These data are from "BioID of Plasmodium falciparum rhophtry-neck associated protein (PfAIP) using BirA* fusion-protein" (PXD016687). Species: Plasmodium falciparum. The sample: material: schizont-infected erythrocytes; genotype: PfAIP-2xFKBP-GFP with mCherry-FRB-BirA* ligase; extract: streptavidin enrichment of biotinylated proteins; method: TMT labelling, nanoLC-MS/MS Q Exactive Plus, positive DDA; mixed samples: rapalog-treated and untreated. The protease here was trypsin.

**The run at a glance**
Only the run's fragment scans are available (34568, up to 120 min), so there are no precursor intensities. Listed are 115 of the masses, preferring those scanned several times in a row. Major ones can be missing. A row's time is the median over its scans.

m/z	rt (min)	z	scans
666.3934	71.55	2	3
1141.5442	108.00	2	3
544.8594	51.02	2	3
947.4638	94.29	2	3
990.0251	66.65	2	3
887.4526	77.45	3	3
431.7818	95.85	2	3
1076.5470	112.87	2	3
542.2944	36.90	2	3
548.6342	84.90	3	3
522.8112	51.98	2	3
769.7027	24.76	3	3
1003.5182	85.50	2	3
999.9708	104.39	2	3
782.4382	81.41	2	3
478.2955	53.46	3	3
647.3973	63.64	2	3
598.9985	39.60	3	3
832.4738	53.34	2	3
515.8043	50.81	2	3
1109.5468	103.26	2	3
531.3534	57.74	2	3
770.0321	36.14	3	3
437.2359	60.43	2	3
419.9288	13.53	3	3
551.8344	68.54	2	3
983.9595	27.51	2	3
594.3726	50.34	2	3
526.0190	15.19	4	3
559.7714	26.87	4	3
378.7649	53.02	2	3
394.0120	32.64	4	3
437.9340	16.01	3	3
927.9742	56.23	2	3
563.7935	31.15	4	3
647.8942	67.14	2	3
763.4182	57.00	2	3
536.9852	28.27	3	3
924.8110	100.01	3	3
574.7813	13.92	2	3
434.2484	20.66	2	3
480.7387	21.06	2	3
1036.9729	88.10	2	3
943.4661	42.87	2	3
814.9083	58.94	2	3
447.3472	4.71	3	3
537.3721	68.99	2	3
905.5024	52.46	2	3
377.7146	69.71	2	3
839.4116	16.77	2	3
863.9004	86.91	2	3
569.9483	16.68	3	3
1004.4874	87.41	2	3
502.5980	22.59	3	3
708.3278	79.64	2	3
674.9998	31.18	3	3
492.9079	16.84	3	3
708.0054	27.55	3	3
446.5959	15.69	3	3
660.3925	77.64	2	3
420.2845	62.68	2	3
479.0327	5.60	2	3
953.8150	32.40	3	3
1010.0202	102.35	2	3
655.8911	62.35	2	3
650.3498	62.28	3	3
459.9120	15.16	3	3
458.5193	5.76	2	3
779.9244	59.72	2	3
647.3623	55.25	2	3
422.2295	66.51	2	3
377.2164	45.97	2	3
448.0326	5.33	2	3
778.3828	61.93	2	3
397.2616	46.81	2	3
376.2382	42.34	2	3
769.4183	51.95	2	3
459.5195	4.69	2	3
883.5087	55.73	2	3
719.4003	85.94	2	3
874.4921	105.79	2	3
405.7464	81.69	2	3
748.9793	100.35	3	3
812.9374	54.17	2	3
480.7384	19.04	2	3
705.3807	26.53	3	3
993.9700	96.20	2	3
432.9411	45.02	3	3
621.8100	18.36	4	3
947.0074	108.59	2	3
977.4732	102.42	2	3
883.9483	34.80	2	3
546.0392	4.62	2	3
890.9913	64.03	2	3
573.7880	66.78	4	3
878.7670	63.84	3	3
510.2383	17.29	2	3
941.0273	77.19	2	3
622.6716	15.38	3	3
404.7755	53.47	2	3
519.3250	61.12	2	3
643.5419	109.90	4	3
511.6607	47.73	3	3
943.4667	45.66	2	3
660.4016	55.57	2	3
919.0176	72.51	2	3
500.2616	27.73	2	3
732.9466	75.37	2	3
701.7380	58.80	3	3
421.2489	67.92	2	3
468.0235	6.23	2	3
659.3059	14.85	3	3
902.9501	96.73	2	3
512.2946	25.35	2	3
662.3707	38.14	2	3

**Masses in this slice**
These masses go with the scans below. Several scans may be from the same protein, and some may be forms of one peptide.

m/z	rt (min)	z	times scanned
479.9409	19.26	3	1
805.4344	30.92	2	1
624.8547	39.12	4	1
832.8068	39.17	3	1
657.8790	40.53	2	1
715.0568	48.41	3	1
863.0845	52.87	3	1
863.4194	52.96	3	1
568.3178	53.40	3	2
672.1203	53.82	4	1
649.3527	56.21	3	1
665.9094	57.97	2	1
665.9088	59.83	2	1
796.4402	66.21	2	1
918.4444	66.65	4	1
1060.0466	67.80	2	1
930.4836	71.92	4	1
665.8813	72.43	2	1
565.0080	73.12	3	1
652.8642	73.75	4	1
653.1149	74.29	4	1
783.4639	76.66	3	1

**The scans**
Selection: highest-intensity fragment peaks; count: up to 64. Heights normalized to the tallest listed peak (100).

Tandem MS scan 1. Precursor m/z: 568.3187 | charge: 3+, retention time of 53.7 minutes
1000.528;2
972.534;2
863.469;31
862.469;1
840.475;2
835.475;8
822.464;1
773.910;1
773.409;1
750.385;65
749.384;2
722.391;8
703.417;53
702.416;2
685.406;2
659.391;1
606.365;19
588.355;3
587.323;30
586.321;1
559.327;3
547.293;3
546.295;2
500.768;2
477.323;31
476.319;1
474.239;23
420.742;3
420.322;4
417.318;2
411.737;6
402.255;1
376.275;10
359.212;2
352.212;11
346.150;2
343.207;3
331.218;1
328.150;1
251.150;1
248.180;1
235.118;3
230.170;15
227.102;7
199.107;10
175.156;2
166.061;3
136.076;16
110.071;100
Call: (+229.16)-EDIYIHPETK(+229.16)
Confidence: very strong, 99%
Also possible: none found
What each peak is: imm H (110.07), b4 (750.39), y4 (703.42), b5 (863.47), y2 (477.32), b3 (587.32), b2 (474.24), y3 (606.37), imm Y (136.08), tag ion (230.17), y4^2 (352.21), internal PE-CO (199.11), y1 (376.28), a4 (722.39), a5 (835.48), internal PE (227.10), y5-H2O^2 (411.74), y4-H2O^2 (343.21), y5^2 (420.74), y3-H2O (588.36), internal HP (235.12), a3 (559.33), b1 (359.21), b6 (1000.53), y5 (840.48), y4-H2O (685.41), b6^2 (500.77), a6 (972.53), internal IH (251.15), a1 (331.22), internal PET (328.15), y5-H2O (822.46)

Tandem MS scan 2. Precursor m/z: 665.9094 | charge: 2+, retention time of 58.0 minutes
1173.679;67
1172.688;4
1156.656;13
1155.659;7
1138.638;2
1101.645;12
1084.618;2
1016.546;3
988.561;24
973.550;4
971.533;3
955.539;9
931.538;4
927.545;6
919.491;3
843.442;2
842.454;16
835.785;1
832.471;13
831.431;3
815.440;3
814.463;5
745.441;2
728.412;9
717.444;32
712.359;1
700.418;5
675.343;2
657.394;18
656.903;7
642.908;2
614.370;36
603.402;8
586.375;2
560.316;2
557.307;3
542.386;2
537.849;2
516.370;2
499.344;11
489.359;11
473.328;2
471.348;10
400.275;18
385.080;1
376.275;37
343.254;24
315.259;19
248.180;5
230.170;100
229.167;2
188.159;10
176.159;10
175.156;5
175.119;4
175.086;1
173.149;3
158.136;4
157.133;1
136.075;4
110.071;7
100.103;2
Call: (+229.16)-LGVDNNLK(+229.16)
Confidence: very strong, 99%
Also possible: none found
What each peak is: tag ion (230.17), y1 (376.28), b4 (614.37), y4 (717.44), y7 (988.56), b1 (343.25), a1 (315.26), parent-NH3^2 (657.39), b2 (400.28), b6 (842.45), y5 (832.47), b3 (499.34), y2 (489.36), a3 (471.35), b7 (955.54), b5 (728.41), y3 (603.40), parent-H2O^2 (656.90), a7 (927.55), y4-NH3 (700.42), y5-H2O (814.46), y6 (931.54), y5-NH3 (815.44), y7-NH3 (971.53), y3-NH3 (586.38)

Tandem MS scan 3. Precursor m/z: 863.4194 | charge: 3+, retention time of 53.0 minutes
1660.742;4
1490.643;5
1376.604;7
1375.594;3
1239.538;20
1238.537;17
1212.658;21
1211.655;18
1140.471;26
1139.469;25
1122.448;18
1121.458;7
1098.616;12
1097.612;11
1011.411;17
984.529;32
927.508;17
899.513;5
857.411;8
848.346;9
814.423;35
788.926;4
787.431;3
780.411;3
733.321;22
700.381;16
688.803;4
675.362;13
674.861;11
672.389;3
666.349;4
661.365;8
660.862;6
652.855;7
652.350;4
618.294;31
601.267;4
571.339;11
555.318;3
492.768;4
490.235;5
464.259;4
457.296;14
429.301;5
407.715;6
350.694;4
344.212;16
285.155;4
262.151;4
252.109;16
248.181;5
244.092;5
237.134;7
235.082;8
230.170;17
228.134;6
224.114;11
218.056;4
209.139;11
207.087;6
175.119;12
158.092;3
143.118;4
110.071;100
Call: (+229.16)-NINENIGIN(+0.98)HVQYDDQNNSR picked at isotope +1
Confidence: moderate, 75%
Also possible: (+229.16)-NINENIGINHVQYDDQNNSR picked at isotope +2 (very weak, 15%)
The 1 Da shift has two readings: isotope or deamidation.
What each peak is (top candidate): imm H (110.07), b5 (814.42), b7 (984.53), y5 (618.29), y9 13C (1140.47), y9 (1139.47), y6 (733.32), y10 13C (1239.54), y9-NH3 (1122.45), y10 (1238.54), tag ion (230.17), b6 (927.51), y8 (1011.41), b1 (344.21), b4 (700.38), b2 (457.30), b8 13C (1098.62), y1 (175.12), b3 (571.34), internal HV-CO (209.14), b8 (1097.61), y7 (848.35), parent-NH3^3 (857.41), internal HV (237.13), y11 13C (1376.60), y9-H2O (1121.46), internal IN (228.13), internal NE (244.09), a2 (429.30), y4 (490.24), a6 (899.51), b10-H2O^2 (666.35), y2 (262.15), y5-NH3 (601.27), internal NIG (285.16), y14 (1660.74), a4 (672.39), y11 (1375.59), y1-NH3 (158.09)

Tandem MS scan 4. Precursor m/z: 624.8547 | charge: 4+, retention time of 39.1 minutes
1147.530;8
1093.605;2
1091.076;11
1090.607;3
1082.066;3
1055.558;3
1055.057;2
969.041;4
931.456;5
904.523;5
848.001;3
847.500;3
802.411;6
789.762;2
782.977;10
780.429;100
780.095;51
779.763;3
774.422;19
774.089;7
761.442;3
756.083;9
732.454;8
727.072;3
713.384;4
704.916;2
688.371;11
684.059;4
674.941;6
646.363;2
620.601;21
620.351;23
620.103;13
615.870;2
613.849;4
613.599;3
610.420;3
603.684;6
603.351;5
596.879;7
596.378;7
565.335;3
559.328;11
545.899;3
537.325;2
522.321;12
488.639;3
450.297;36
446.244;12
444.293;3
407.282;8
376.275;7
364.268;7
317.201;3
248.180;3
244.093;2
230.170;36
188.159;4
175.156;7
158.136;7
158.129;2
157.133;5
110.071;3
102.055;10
Call: (+229.16)-SELENETDEEK(+229.16)K(+229.16)K(+229.16) picked at isotope +1
Confidence: very strong, 99%
Also possible: none found
What each peak is: tag ion (230.17), y5^3 (450.30), parent-NH3^4 (620.35), parent-NH3^4 13C (620.60), a5 (774.42), parent-H2O^4 (620.10), y7^3 (522.32), b2 (446.24), b4 (688.37), b3 (559.33), y7^2 (782.98), imm E (102.06), y6^2 (732.45), b8 (1147.53), y4^3 (407.28), y1 (376.28), y3^3 (364.27), b5 (802.41), y5^2 (674.94), y9^3 13C (603.68), y9^2 (904.52), b6 (931.46), y9^3 (603.35), y11^3 (684.06), y10^2 (969.04), b1 (317.20), y6^3 (488.64), y8^2 13C (848.00), y3^2 (545.90), y4^2 (610.42), y8^2 (847.50), y8^3 (565.34), y12^3 (727.07), y10^3 (646.36)

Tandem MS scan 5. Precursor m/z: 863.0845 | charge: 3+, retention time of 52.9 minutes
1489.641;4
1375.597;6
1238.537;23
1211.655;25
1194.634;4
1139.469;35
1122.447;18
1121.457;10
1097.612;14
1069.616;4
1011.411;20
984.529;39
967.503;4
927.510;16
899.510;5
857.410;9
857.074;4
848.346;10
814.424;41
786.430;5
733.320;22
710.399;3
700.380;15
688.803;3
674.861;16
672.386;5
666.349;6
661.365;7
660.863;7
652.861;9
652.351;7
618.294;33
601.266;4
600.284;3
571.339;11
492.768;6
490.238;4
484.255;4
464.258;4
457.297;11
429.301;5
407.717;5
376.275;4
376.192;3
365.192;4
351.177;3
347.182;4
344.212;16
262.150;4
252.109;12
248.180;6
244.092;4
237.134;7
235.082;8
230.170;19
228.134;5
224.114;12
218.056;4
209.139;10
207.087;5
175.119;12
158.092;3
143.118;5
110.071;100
Call: (+229.16)-NINENIGINHVQYDDQNNSR picked at isotope +1
Confidence: strong, 90%
Also possible: none found
What each peak is: imm H (110.07), b5 (814.42), b7 (984.53), y9 (1139.47), y5 (618.29), b9 (1211.66), y10 (1238.54), y6 (733.32), y8 (1011.41), tag ion (230.17), y9-NH3 (1122.45), b10^2 (674.86), b6 (927.51), b1 (344.21), b4 (700.38), b8 (1097.61), internal NH (252.11), internal NH-CO (224.11), y1 (175.12), b3 (571.34), b2 (457.30), internal HV-CO (209.14), y7 (848.35), y9-H2O (1121.46), parent-NH3^3 13C (857.41), internal HV (237.13), y11 (1375.60), b10-NH3^2 (666.35), a6 (899.51), a2 (429.30), internal IN (228.13), a4 (672.39), a5 (786.43), b7-NH3 (967.50), parent-NH3^3 (857.07), a8 (1069.62), b9-NH3 (1194.63), y2 (262.15), internal INHV (464.26), y5-NH3 (601.27), internal NE (244.09), y4 (490.24), internal INH (365.19), y12 (1489.64), internal NHV (351.18), y1-NH3 (158.09), y5-H2O (600.28), y3 (376.19)

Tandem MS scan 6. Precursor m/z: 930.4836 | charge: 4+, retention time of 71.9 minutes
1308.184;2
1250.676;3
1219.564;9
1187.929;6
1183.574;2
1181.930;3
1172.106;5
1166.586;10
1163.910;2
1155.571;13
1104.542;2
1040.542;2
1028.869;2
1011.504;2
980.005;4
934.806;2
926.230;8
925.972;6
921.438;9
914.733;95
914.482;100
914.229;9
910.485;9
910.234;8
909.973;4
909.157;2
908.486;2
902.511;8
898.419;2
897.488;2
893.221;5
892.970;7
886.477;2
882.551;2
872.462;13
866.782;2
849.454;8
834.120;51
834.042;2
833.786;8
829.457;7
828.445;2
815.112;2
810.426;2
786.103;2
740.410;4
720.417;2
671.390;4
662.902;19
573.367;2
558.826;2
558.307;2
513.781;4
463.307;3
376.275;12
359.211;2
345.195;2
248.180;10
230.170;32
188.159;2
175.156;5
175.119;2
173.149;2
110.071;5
Call: (+229.16)-EM(+15.99)EGEGILN(+0.98)GSSK(+229.16)VDEEDK(+229.16)NIYNSK(+229.16)
Confidence: very strong, 98%
Also possible: none found
What each peak is: parent-CH4SO^4 (914.48), parent-CH4SO^4 13C (914.73), y16^3 (834.12), tag ion (230.17), y7^2 (662.90), b9-CH4SO (1155.57), y17^3 (872.46), y1 (376.28), b9 (1219.56), parent-NH3^4 (926.23), y10^2 (849.45), parent-H2O^4 (925.97), y4 (740.41), y2 (463.31), y16^2 (1250.68), b8 (1104.54), y17^2 (1308.18), b15^2 (1011.50), b1 (359.21), b8-CH4SO (1040.54), y14^3 (786.10), y22^3 (1028.87), y15^3 (815.11), y8^2 (720.42)

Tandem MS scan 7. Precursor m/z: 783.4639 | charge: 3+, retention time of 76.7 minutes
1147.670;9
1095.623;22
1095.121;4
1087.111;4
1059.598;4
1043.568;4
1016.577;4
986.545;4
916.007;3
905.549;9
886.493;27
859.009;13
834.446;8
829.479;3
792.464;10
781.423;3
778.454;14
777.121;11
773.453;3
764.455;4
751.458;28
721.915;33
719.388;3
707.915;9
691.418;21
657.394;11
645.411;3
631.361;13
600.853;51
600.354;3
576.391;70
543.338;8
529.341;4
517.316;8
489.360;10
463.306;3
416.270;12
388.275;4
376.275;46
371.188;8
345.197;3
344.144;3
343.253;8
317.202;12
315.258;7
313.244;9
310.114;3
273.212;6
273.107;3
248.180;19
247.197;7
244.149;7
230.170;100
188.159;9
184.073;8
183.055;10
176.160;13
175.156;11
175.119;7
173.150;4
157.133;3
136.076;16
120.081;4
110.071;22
Call: (+229.16)-SVTNPK(+229.16)DLELTN(+0.98)SIK(+229.16) picked at isotope +1
Confidence: strong, 90%
Also possible: none found
What each peak is: tag ion (230.17), y3 (576.39), b7^2 (600.85), y1 (376.28), b9^2 (721.92), b12^2 (886.49), y4 (691.42), b10^2 (778.45), b4 (631.36), y11^2 (859.01), b2 (416.27), b1 (317.20), b8^2 (657.39), parent-H2O^3 (777.12), y5 (792.46), y2 (489.36), y6 (905.55), y8 (1147.67), b6^2 (543.34), b3 (517.32), b14^2 (986.55), a2 (388.28), y7-H2O (1016.58)

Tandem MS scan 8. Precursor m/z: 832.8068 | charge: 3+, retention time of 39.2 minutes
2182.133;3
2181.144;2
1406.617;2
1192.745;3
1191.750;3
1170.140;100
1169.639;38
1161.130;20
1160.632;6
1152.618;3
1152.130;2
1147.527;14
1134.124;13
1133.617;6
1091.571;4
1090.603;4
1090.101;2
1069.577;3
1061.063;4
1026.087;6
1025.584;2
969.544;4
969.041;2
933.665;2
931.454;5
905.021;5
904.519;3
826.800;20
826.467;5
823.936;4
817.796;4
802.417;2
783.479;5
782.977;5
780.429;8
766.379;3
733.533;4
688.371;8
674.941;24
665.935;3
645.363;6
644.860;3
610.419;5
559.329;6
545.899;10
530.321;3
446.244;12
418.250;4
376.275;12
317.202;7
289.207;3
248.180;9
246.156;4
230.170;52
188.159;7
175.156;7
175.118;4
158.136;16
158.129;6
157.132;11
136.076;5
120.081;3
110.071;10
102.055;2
Call: (+229.16)-SELENETDEEK(+229.16)K(+229.16)K(+229.16) picked at isotope +1
Confidence: very strong, 99%
Also possible: none found
What each peak is: tag ion (230.17), y5^2 (674.94), parent-NH3^3 (826.80), b8 (1147.53), b2 (446.24), y1 (376.28), y3^2 (545.90), b4 (688.37), b1 (317.20), b3 (559.33), y11^2 13C (1026.09), parent-H2O^3 (826.47), y7^2 13C (783.48), b6 (931.45), y9^2 13C (905.02), y7^2 (782.98), y4^2 (610.42), y10^2 13C (969.54), y2 (733.53), y12^2 13C (1090.60), a2 (418.25), a1 (289.21), y5-H2O^2 (665.94), y9^2 (904.52), y10^2 (969.04), b5 (802.42), y11^2 (1025.58), imm E (102.06), y12^2 (1090.10)

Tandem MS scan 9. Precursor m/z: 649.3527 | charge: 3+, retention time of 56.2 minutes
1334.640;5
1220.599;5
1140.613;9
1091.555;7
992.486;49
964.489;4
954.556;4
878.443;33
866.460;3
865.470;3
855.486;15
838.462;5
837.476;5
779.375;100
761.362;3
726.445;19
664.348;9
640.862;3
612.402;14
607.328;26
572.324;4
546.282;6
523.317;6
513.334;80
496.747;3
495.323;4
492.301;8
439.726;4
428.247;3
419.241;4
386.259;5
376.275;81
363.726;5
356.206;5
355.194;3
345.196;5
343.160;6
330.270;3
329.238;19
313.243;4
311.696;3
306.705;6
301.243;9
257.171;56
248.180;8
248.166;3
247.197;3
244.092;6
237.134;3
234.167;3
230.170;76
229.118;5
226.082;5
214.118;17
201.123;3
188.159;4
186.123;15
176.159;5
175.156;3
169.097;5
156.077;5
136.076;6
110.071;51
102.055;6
Call: (+229.16)-VYDGDVNVENVHK(+229.16)
Confidence: very strong, 99%
Also possible: none found
What each peak is: b5 (779.38), y1 (376.28), y2 (513.33), tag ion (230.17), y2^2 (257.17), imm H (110.07), b7 (992.49), b6 (878.44), b3 (607.33), b1 (329.24), y4 (726.45), internal VN (214.12), y5 (855.49), internal VN-CO (186.12), y3 (612.40), a1 (301.24), b4 (664.35), b2 (492.30), b8 (1091.56), y3^2 (306.71), internal NVE (343.16), imm E (102.06), internal EN (244.09), imm Y (136.08), y5-H2O (837.48), internal VE (229.12), b10 (1334.64), b9 (1220.60), internal EN-H2O (226.08), y4^2 (363.73), y5-NH3 (838.46), y2-H2O (495.32), a7 (964.49), y6 (954.56), y5-H2O^2 (419.24), y5^2 (428.25), internal VH (237.13), internal VE-CO (201.12), b5-H2O (761.36)

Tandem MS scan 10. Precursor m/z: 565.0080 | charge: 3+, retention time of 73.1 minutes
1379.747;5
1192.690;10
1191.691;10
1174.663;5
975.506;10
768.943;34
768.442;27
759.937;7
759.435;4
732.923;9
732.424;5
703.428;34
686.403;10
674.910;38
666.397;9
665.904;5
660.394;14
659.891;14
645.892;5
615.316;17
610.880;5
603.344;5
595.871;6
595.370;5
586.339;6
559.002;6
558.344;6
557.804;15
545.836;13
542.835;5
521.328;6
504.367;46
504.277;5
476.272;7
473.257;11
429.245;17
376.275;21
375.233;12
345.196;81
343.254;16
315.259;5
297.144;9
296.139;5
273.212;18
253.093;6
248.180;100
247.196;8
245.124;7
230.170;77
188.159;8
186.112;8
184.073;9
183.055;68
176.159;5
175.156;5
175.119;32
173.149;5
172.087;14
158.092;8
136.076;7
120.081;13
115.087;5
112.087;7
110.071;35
Call: (+229.16)-N(+0.98)QIFK(+229.16)VEISR
Confidence: very strong, 99%
Also possible: none found
What each peak is: b1 (345.20), tag ion (230.17), y9^2 (674.91), y1 (175.12), b7^2 13C (660.39), b7^2 (659.89), b5^2 (545.84), imm F (120.08), y3 (375.23), b2 (473.26), y9-NH3^2 (666.40), y1-NH3 (158.09), y2-NH3 (245.12), imm R-NH3 (112.09), parent-H2O^3 (559.00), a3 (558.34), b3 (586.34), b6^2 13C (595.87), y4 (504.28), y8^2 (610.88), y5 (603.34), y9-H2O^2 (665.90), b6^2 (595.37)

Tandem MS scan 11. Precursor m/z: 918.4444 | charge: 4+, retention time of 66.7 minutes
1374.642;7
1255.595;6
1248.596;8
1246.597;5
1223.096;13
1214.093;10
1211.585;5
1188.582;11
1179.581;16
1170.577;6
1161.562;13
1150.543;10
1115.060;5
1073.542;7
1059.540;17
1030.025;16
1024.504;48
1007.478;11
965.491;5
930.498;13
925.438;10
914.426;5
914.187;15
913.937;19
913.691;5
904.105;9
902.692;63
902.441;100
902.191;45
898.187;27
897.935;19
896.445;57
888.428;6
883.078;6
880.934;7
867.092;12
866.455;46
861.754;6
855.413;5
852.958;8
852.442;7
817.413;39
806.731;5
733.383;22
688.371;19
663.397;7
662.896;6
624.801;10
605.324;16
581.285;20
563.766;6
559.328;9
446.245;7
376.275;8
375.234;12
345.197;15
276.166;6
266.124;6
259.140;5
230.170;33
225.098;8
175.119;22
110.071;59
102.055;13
Call: (+229.16)-DTLEEIEEGEK(+229.16)PTESM(+15.99)ESHQYQTEVTR picked at isotope +1
Confidence: very strong, 99%
Also possible: none found
What each peak is: parent-CH4SO^4 13C (902.44), parent-CH4SO^4 13C2 (902.69), imm H (110.07), y7 (896.45), y8 (1024.50), b11^2 (866.46), parent-CH4SO^4 (902.19), b5 (817.41), tag ion (230.17), y6 (733.38), y1 (175.12), y9^2 (581.29), parent-NH3^4 (913.94), b4 (688.37), b7 (1059.54), y5 (605.32), b14^2 (1030.03), parent-NH3^4 13C (914.19), b1 (345.20), y9 (1161.56), imm E (102.06), b6 (930.50), y3 (375.23), y8-NH3 (1007.48), b8 (1188.58), y10^2 (624.80), b20^3 (925.44), b3 (559.33), internal SH (225.10), y10 (1248.60), b15^2 (1073.54), b2 (446.25), b10 (1374.64), y2 (276.17), internal HQ (266.12), b8-H2O (1170.58), parent-H2O^4 (913.69), b17^2 (1211.59), y2-NH3 (259.14)

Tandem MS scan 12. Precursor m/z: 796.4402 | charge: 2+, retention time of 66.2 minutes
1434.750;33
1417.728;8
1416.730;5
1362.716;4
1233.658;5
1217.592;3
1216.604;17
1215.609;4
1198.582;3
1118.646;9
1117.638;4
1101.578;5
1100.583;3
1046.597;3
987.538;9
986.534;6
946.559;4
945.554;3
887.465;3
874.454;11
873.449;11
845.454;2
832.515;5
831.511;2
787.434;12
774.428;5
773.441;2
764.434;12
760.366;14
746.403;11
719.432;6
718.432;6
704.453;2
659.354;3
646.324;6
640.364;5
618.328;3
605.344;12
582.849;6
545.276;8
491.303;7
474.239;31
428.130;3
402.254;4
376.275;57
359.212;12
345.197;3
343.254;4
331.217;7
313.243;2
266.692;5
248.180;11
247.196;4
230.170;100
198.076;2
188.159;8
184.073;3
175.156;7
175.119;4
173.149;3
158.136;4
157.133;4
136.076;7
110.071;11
Call: (+229.16)-EDATNLLNDK(+229.16) picked at isotope +1
Confidence: very strong, 99%
Also possible: none found
What each peak is: tag ion (230.17), y1 (376.28), b2 (474.24), b9 13C (1216.60), b5 (760.37), y3 (605.34), b1 (359.21), b6 13C (874.45), b6 (873.45), y8 13C (1118.65), b7 13C (987.54), b3 (545.28), a1 (331.22), y2 (491.30), y4 13C (719.43), y4 (718.43), b7 (986.53), b4 (646.32), b8 13C (1101.58), y5 13C (832.52), y8 (1117.64), b9 (1215.61), y6 13C (946.56), y7 (1046.60), b8 (1100.58), y6 (945.55), b9-NH3 (1198.58), a4 (618.33), y5 (831.51), a6 (845.45)

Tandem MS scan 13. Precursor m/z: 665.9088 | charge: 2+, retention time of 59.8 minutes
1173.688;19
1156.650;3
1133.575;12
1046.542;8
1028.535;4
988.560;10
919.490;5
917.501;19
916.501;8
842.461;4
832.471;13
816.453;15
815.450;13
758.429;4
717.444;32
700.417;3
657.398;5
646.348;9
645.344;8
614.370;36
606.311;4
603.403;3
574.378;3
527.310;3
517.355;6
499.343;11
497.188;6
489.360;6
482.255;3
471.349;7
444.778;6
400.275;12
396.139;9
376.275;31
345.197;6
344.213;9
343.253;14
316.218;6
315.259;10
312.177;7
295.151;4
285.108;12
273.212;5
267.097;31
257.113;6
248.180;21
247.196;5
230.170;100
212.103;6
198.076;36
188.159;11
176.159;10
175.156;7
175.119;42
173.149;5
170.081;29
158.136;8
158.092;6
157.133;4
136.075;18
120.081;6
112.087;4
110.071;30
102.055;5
Same precursor as scan 2, but 2 min later. The peaks in common include scan 2's b4, b6, y1, y2, y3, y4, y5 and y7.
Call: (+229.16)-LGVDNNLK(+229.16)
Confidence: very strong, 99%
Also possible: none found
What each peak is: tag ion (230.17), b4 (614.37), y4 (717.44), y1 (376.28), b1 (343.25), y5-NH3 (815.45), y5 (832.47), b2 (400.28), b3 (499.34), y7 (988.56), a1 (315.26), a3 (471.35), y2 (489.36), parent-NH3^2 (657.40), b6 (842.46), y4-NH3 (700.42), y3 (603.40)

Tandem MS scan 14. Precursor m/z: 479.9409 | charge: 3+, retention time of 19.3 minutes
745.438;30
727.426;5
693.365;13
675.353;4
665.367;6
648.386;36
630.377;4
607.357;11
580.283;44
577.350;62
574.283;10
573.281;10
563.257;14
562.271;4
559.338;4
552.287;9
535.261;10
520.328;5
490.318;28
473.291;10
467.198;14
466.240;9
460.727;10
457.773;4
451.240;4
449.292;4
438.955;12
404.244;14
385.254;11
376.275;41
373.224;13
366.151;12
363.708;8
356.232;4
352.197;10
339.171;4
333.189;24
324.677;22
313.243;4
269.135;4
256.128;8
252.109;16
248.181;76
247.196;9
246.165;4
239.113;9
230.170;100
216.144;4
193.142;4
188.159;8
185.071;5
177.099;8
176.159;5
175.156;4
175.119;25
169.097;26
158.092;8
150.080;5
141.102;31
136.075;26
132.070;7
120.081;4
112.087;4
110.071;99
Call: LTHNNIPASNK(+229.16)
Confidence: very strong, 99%
Also possible: none found
What each peak is: tag ion (230.17), imm H (110.07), y3 (577.35), b5 (580.28), y1 (376.28), y4 (648.39), internal PA-CO (141.10), y5 (745.44), y2 (490.32), internal PA (169.10), internal HN (252.11), b5-NH3 (563.26), internal THNN (467.20), y5^2 (373.22), b6 (693.37), internal HNN (366.15), y2-NH3 (473.29), b3 (352.20), b4 (466.24), a5 (552.29), internal TH (239.11), internal PAS (256.13), a6 (665.37), y5-H2O (727.43), b5-H2O (562.27), b6-H2O (675.35), y4-H2O (630.38), y3-H2O (559.34)

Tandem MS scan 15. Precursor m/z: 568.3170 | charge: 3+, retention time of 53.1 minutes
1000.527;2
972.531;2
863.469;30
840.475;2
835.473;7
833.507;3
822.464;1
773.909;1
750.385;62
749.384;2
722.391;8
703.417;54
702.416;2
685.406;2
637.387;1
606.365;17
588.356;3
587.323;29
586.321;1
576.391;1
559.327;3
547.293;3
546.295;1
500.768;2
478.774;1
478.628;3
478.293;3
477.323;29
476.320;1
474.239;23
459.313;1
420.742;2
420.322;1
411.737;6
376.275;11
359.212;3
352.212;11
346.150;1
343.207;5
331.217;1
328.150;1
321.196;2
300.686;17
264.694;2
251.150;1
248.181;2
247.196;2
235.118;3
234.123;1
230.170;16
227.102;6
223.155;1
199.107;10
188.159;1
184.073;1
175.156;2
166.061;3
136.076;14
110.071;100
Same precursor as scan 1. The peaks in common include that scan's b6^2, y1, y2, y3, y4, y4^2, y5 and y5^2.
Call: (+229.16)-EDIYIHPETK(+229.16)
Confidence: very strong, 99%
Also possible: none found
What each peak is: imm H (110.07), b4 (750.39), y4 (703.42), b5 (863.47), y2 (477.32), b3 (587.32), b2 (474.24), y3 (606.37), tag ion (230.17), imm Y (136.08), y4^2 (352.21), y1 (376.28), internal PE-CO (199.11), a4 (722.39), a5 (835.47), internal PE (227.10), y5-H2O^2 (411.74), y4-H2O^2 (343.21), b1 (359.21), a3 (559.33), internal HP (235.12), y3-H2O (588.36), b6 (1000.53), y5^2 (420.74), a6 (972.53), y4-H2O (685.41), y5 (840.48), b6^2 (500.77), a1 (331.22), y5-H2O (822.46), internal IH-CO (223.16), internal IH (251.15), internal PET (328.15), y2-H2O (459.31)

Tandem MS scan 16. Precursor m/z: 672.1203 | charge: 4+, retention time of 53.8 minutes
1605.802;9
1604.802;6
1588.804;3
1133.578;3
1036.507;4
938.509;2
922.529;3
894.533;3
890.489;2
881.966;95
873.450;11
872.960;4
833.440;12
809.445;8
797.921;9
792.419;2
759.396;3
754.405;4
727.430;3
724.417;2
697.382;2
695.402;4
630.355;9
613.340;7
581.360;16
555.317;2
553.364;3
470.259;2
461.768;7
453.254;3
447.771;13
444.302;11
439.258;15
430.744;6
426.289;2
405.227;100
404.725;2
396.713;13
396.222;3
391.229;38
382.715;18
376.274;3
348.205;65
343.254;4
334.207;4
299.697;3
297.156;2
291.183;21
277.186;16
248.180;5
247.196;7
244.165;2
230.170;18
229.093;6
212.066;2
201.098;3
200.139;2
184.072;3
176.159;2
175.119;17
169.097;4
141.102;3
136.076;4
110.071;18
Call: (+229.16)-LTHNNIPASNK(+229.16)YNEGGVLER picked at isotope +1
Confidence: very strong, 99%
Also possible: none found
What each peak is: b5^2 (405.23), y14^2 (881.97), b4^2 (348.21), b3^2 (291.18), imm H (110.07), tag ion (230.17), y1 (175.12), b3 (581.36), b5-NH3^2 (396.71), y13^2 (833.44), b2 (444.30), y12^2 (797.92), y6 (630.36), b5 (809.45), b6^2 (461.77), internal NN (229.09), b4 (695.40), y9 (1036.51), y11^2 (754.41), internal PA (169.10), b1 (343.25), imm Y (136.08), y14-H2O^2 (872.96), a3 (553.36), internal PA-CO (141.10), y7 (759.40), b6 (922.53), internal NN-CO (201.10), internal PASNK(+229.16) (727.43), a6 (894.53), b5-H2O^2 (396.22), b6-NH3^2 (453.25), y15^2 (938.51), b5-NH3 (792.42), b2-H2O (426.29), internal PASNK(+229.16)Y (890.49), y10^2 (697.38)

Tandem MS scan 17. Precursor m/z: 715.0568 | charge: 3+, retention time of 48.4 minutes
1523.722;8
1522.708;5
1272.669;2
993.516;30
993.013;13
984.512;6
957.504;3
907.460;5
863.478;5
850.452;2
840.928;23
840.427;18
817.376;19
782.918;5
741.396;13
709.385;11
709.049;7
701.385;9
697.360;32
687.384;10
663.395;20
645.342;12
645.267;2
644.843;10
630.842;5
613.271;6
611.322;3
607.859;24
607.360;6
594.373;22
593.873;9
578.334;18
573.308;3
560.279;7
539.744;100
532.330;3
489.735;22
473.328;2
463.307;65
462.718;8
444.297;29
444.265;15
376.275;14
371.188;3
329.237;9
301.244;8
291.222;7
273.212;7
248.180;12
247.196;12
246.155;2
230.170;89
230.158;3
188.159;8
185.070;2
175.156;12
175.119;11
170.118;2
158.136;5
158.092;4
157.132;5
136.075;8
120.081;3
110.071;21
Call: (+229.16)-VDEEDK(+229.16)NIYN(+0.98)SK(+229.16) picked at isotope +1
Confidence: strong, 90%
Also possible: none found
What each peak is: tag ion (230.17), y2 (463.31), b10^2 13C (840.93), y7^2 (663.40), b5 (817.38), b10^2 (840.43), y3 (578.33), b2 (444.27), y1 (376.28), y4 (741.40), b7^2 13C (645.34), parent-NH3^3 13C (709.39), b7^2 (644.84), b1 (329.24), b8^2 (701.39), imm Y (136.08), a1 (301.24), parent-NH3^3 (709.05), y11^2 (907.46), b9^2 (782.92), b3 (573.31)

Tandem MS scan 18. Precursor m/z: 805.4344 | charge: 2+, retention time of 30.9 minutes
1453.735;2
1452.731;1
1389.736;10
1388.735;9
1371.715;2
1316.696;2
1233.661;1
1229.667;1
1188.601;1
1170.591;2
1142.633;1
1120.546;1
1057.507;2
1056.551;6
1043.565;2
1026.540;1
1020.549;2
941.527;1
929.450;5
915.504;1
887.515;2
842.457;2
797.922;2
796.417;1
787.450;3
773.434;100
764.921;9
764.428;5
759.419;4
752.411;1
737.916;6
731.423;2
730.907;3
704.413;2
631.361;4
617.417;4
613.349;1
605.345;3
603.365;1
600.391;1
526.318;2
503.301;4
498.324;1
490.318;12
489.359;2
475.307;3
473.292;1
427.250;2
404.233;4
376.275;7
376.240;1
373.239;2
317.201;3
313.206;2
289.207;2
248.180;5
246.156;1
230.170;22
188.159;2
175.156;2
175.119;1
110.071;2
Call: (+229.16)-M(+15.99)NVSNSDQIK(+229.16)
Confidence: strong, 90%
Also possible: none found
What each peak is: parent-CH4SO^2 (773.43), tag ion (230.17), y1 (376.28), b7-CH4SO (929.45), y3 (617.42), y7 (1020.55), b9-CH4SO (1170.59), b3-CH4SO (526.32), b8-CH4SO (1057.51), y2 (489.36), b2-CH4SO (427.25), y9 (1233.66), y6-H2O (915.50), b4-CH4SO (613.35), y3-NH3 (600.39)

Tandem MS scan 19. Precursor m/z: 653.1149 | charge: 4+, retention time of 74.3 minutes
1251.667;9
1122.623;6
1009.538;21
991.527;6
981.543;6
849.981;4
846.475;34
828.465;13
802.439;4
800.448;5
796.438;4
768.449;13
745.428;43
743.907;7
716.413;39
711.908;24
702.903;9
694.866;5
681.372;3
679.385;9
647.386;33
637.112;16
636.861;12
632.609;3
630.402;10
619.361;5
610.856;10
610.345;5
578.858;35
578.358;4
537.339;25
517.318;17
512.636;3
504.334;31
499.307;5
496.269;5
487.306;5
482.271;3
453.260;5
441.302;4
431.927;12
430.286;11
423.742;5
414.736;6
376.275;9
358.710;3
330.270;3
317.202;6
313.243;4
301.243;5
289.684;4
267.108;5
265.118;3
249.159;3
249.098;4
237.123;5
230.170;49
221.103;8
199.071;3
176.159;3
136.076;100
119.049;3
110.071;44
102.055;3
Call: (+229.16)-SISLDTYIEHM(+15.99)K(+229.16)PDQK(+229.16) picked at isotope +1
Confidence: very strong, 99%
Also possible: none found
What each peak is: imm Y (136.08), tag ion (230.17), imm H (110.07), b5 (745.43), y4 (716.41), y6-CH4SO^2 (578.86), b6 (846.48), y7-CH4SO^2 (647.39), y2 (504.33), y5^2 (537.34), y8-CH4SO^2 (711.91), b7 (1009.54), b3 (517.32), parent-CH4SO^4 13C (637.11), b6-H2O (828.47), y9-CH4SO^2 (768.45), parent-CH4SO^4 (636.86), b2 (430.29), b4 (630.40), y6^2 (610.86), b9 (1251.67), y1 (376.28), y7^2 (679.39), y8^2 (743.91), b1 (317.20), b7-H2O (991.53), a7 (981.54), b8 (1122.62), internal TY-CO (237.12), y8^3 (496.27), y2-NH3 (487.31), internal EH (267.11), b10^2 (694.87), b3-H2O (499.31), y7^3 (453.26), y3 (619.36), y9^2 (800.45), internal EH-H2O (249.10), y4^2 (358.71), internal TY (265.12), imm E (102.06)

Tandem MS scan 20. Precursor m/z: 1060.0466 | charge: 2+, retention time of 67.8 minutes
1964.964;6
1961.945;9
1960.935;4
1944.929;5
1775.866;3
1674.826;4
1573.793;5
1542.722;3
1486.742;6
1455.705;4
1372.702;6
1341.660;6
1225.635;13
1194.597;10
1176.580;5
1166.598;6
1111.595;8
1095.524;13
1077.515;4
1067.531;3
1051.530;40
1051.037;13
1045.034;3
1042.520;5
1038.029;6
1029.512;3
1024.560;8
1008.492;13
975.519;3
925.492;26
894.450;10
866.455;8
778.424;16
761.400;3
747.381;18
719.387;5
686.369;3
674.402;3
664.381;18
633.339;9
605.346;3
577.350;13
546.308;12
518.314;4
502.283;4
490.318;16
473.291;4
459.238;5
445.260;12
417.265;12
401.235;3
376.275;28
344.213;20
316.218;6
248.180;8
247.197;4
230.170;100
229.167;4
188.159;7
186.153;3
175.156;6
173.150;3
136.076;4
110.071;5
Call: (+229.16)-NTTSNFNSVFNSSNK(+229.16)
Confidence: very strong, 99%
Also possible: none found
What each peak is: tag ion (230.17), parent-NH3^2 (1051.53), y1 (376.28), y6 (925.49), b1 (344.21), b5 (747.38), y4 (664.38), y2 (490.32), y5 (778.42), y3 (577.35), b8 (1095.52), parent-H2O^2 (1051.04), b7 (1008.49), y9 (1225.64), b3 (546.31), b2 (445.26), a2 (417.27), b9 (1194.60), b6 (894.45), b4 (633.34), y7 (1024.56), a6 (866.46), y8 (1111.60), y10 (1372.70), b10 (1341.66), y11 (1486.74), a1 (316.22), a9 (1166.60), b9-H2O (1176.58), a5 (719.39), b11 (1455.71), b8-H2O (1077.52), a3 (518.31), y13 (1674.83), y2-NH3 (473.29), a8 (1067.53), a4 (605.35), y14 (1775.87), y5-NH3 (761.40), b12 (1542.72)

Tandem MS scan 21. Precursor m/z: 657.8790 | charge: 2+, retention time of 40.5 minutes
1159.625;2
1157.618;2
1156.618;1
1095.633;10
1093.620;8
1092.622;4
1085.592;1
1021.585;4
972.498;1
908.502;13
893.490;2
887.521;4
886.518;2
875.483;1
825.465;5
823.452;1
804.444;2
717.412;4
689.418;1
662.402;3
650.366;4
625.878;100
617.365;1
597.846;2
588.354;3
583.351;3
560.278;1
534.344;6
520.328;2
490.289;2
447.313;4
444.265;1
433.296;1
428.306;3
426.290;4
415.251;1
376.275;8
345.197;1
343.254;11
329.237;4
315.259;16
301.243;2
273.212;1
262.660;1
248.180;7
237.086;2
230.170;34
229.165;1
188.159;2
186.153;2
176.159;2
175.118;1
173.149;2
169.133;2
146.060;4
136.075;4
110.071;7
Call: (+229.16)-IM(+15.99)YQSAK(+229.16)
Confidence: very strong, 99%
Also possible: none found
What each peak is: parent-CH4SO^2 (625.88), tag ion (230.17), a1 (315.26), y6-CH4SO (908.50), b1 (343.25), y1 (376.28), y3 (534.34), y5 (825.47), b2-CH4SO (426.29), imm Y (136.08), b4-CH4SO (717.41), y2 (447.31), y4 (662.40), b2 (490.29), b5-CH4SO (804.44), b6-CH4SO (875.48), y6 (972.50)

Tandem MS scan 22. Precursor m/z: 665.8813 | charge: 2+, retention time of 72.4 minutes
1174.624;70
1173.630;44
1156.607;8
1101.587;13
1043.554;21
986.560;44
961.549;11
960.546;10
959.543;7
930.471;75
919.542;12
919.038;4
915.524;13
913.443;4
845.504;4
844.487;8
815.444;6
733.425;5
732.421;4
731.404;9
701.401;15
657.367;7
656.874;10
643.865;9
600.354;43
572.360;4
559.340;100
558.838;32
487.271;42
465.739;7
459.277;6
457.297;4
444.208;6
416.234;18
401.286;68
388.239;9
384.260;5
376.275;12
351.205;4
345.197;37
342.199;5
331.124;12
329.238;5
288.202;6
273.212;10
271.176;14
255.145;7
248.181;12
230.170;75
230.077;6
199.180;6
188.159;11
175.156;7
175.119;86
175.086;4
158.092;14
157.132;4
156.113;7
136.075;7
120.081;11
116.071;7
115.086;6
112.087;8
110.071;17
Call: (+229.16)-DAAITNDLLR
Confidence: very strong, 99%
Also possible: none found
What each peak is: y1 (175.12), tag ion (230.17), b7 (930.47), y3 (401.29), y9 (986.56), b4 (600.35), b3 (487.27), b1 (345.20), b8 (1043.55), b2 (416.23), b5 (701.40), y1-NH3 (158.09), y2-NH3 (271.18), y8 (915.52), internal TND (331.12), parent-H2O^2 (656.87), y6 (731.40), a2 (388.24), y7 (844.49), imm R-NH3 (112.09), parent-NH3^2 (657.37), internal ITND (444.21), y2 (288.20), internal ND (230.08), a3 (459.28), b6 (815.44), y3-NH3 (384.26), internal DLL (342.20), a4 (572.36), b7-NH3 (913.44)

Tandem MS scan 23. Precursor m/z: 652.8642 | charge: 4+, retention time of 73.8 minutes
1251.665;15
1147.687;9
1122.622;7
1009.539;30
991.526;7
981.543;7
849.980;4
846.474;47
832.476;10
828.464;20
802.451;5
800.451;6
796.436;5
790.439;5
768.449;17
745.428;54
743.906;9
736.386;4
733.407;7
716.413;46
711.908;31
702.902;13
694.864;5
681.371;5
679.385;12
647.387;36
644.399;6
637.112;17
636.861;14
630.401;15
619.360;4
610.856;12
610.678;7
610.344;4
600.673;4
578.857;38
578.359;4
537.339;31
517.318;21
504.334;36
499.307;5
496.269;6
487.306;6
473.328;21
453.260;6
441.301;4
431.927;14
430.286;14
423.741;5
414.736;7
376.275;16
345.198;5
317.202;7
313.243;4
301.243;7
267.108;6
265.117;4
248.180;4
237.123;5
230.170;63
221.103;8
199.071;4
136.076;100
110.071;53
Call: (+229.16)-SISLDTYIEHM(+15.99)K(+229.16)PDQK(+229.16)
Confidence: very strong, 99%
Also possible: none found
What each peak is: imm Y (136.08), tag ion (230.17), b5 (745.43), imm H (110.07), b6 (846.47), y4 (716.41), y6-CH4SO^2 (578.86), y7-CH4SO^2 (647.39), y2 (504.33), y8-CH4SO^2 (711.91), y5^2 (537.34), b7 (1009.54), b3 (517.32), b6-H2O (828.46), y9-CH4SO^2 (768.45), parent-CH4SO^4 13C (637.11), y1 (376.28), b4 (630.40), b9 (1251.67), parent-CH4SO^4 (636.86), b2 (430.29), y6^2 (610.86), y7^2 (679.39), y8^2 (743.91), b7-H2O (991.53), a7 (981.54), b8 (1122.62), b1 (317.20), y7^3 (453.26), y9^2 (800.45), y2-NH3 (487.31), internal EH (267.11), y8^3 (496.27), b3-H2O (499.31), b10^2 (694.86), internal TY-CO (237.12), y3 (619.36), internal TY (265.12)

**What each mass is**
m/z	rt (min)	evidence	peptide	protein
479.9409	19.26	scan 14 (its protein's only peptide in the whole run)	LTHNNIPASNK(+229.16)	PFC0360w protein (Q689C4) (rests on one peptide)
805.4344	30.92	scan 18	(+229.16)-M(+15.99)NVSNSDQIK(+229.16)	Endoplasmin, putative (Q8I0V4)
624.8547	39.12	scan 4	(+229.16)-SELENETDEEK(+229.16)K(+229.16)K(+229.16) picked at isotope +1	Endoplasmin, putative (Q8I0V4)
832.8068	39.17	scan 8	(+229.16)-SELENETDEEK(+229.16)K(+229.16)K(+229.16) picked at isotope +1	Endoplasmin, putative (Q8I0V4)
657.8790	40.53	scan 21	(+229.16)-IM(+15.99)YQSAK(+229.16)	Endoplasmin, putative (Q8I0V4)
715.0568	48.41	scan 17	(+229.16)-VDEEDK(+229.16)NIYN(+0.98)SK(+229.16) picked at isotope +1	Diacylglycerol kinase (Q8IKC5)
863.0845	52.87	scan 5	(+229.16)-NINENIGINHVQYDDQNNSR picked at isotope +1	Nucleoporin NUP205, putative (A0A5K1K9A0)
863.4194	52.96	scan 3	(+229.16)-NINENIGIN(+0.98)HVQYDDQNNSR picked at isotope +1 (uncertain)	Nucleoporin NUP205, putative (A0A5K1K9A0)
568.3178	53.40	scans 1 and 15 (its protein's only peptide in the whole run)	(+229.16)-EDIYIHPETK(+229.16)	DNA-directed RNA polymerase II subunit RPB9, putative (Q8I241) (rests on one peptide)
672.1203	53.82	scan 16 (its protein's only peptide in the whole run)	(+229.16)-LTHNNIPASNK(+229.16)YNEGGVLER picked at isotope +1	PFC0360w protein (Q689C4) (rests on one peptide)
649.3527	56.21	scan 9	(+229.16)-VYDGDVNVENVHK(+229.16)	pfj2
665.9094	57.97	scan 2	(+229.16)-LGVDNNLK(+229.16)	Endoplasmin, putative (Q8I0V4)
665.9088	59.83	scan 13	(+229.16)-LGVDNNLK(+229.16)	Endoplasmin, putative (Q8I0V4)
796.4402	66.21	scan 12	(+229.16)-EDATNLLNDK(+229.16) picked at isotope +1	Endoplasmin, putative (Q8I0V4)
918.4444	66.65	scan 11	(+229.16)-DTLEEIEEGEK(+229.16)PTESM(+15.99)ESHQYQTEVTR picked at isotope +1	Endoplasmin, putative (Q8I0V4)
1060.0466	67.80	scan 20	(+229.16)-NTTSNFNSVFNSSNK(+229.16)	Nucleoporin NUP205, putative (A0A5K1K9A0)
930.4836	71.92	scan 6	(+229.16)-EM(+15.99)EGEGILN(+0.98)GSSK(+229.16)VDEEDK(+229.16)NIYNSK(+229.16)	Diacylglycerol kinase (Q8IKC5)
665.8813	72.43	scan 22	(+229.16)-DAAITNDLLR	AP2 domain transcription factor AP2-I (Q8IJW6)
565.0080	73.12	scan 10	(+229.16)-N(+0.98)QIFK(+229.16)VEISR	Endoplasmin, putative (Q8I0V4)
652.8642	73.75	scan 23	(+229.16)-SISLDTYIEHM(+15.99)K(+229.16)PDQK(+229.16)	Endoplasmin, putative (Q8I0V4)
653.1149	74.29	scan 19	(+229.16)-SISLDTYIEHM(+15.99)K(+229.16)PDQK(+229.16) picked at isotope +1	Endoplasmin, putative (Q8I0V4)
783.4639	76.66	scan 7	(+229.16)-SVTNPK(+229.16)DLELTN(+0.98)SIK(+229.16) picked at isotope +1	Endoplasmin, putative (Q8I0V4)

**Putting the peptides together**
- Scans 2, 4, 7, 8, 10, 11, 12, 13, 18, 19, 21 and 23: 9 peptides of Endoplasmin, putative (PF3D7_1222300, Q8I0V4). These scans cover residues 57-83, 249-258, 479-491, 542-557, 649-658, 684-693, 717-738 and 763-770 of its 821 residues.
- Scans 3, 5 and 20: 2 peptides of Nucleoporin NUP205, putative (PF3D7_1364200, A0A5K1K9A0). These scans cover residues 542-561 and 1793-1807 of its 1813 residues.
- Scans 6 and 17: 2 peptides of Diacylglycerol kinase (PF3D7_1471400, Q8IKC5). These scans cover residues 97-121 of its 499 residues.
- Scans 14 and 16: 2 peptides of PFC0360w protein (PFC0360w, Q689C4). These scans cover residues 98-117 of its 140 residues.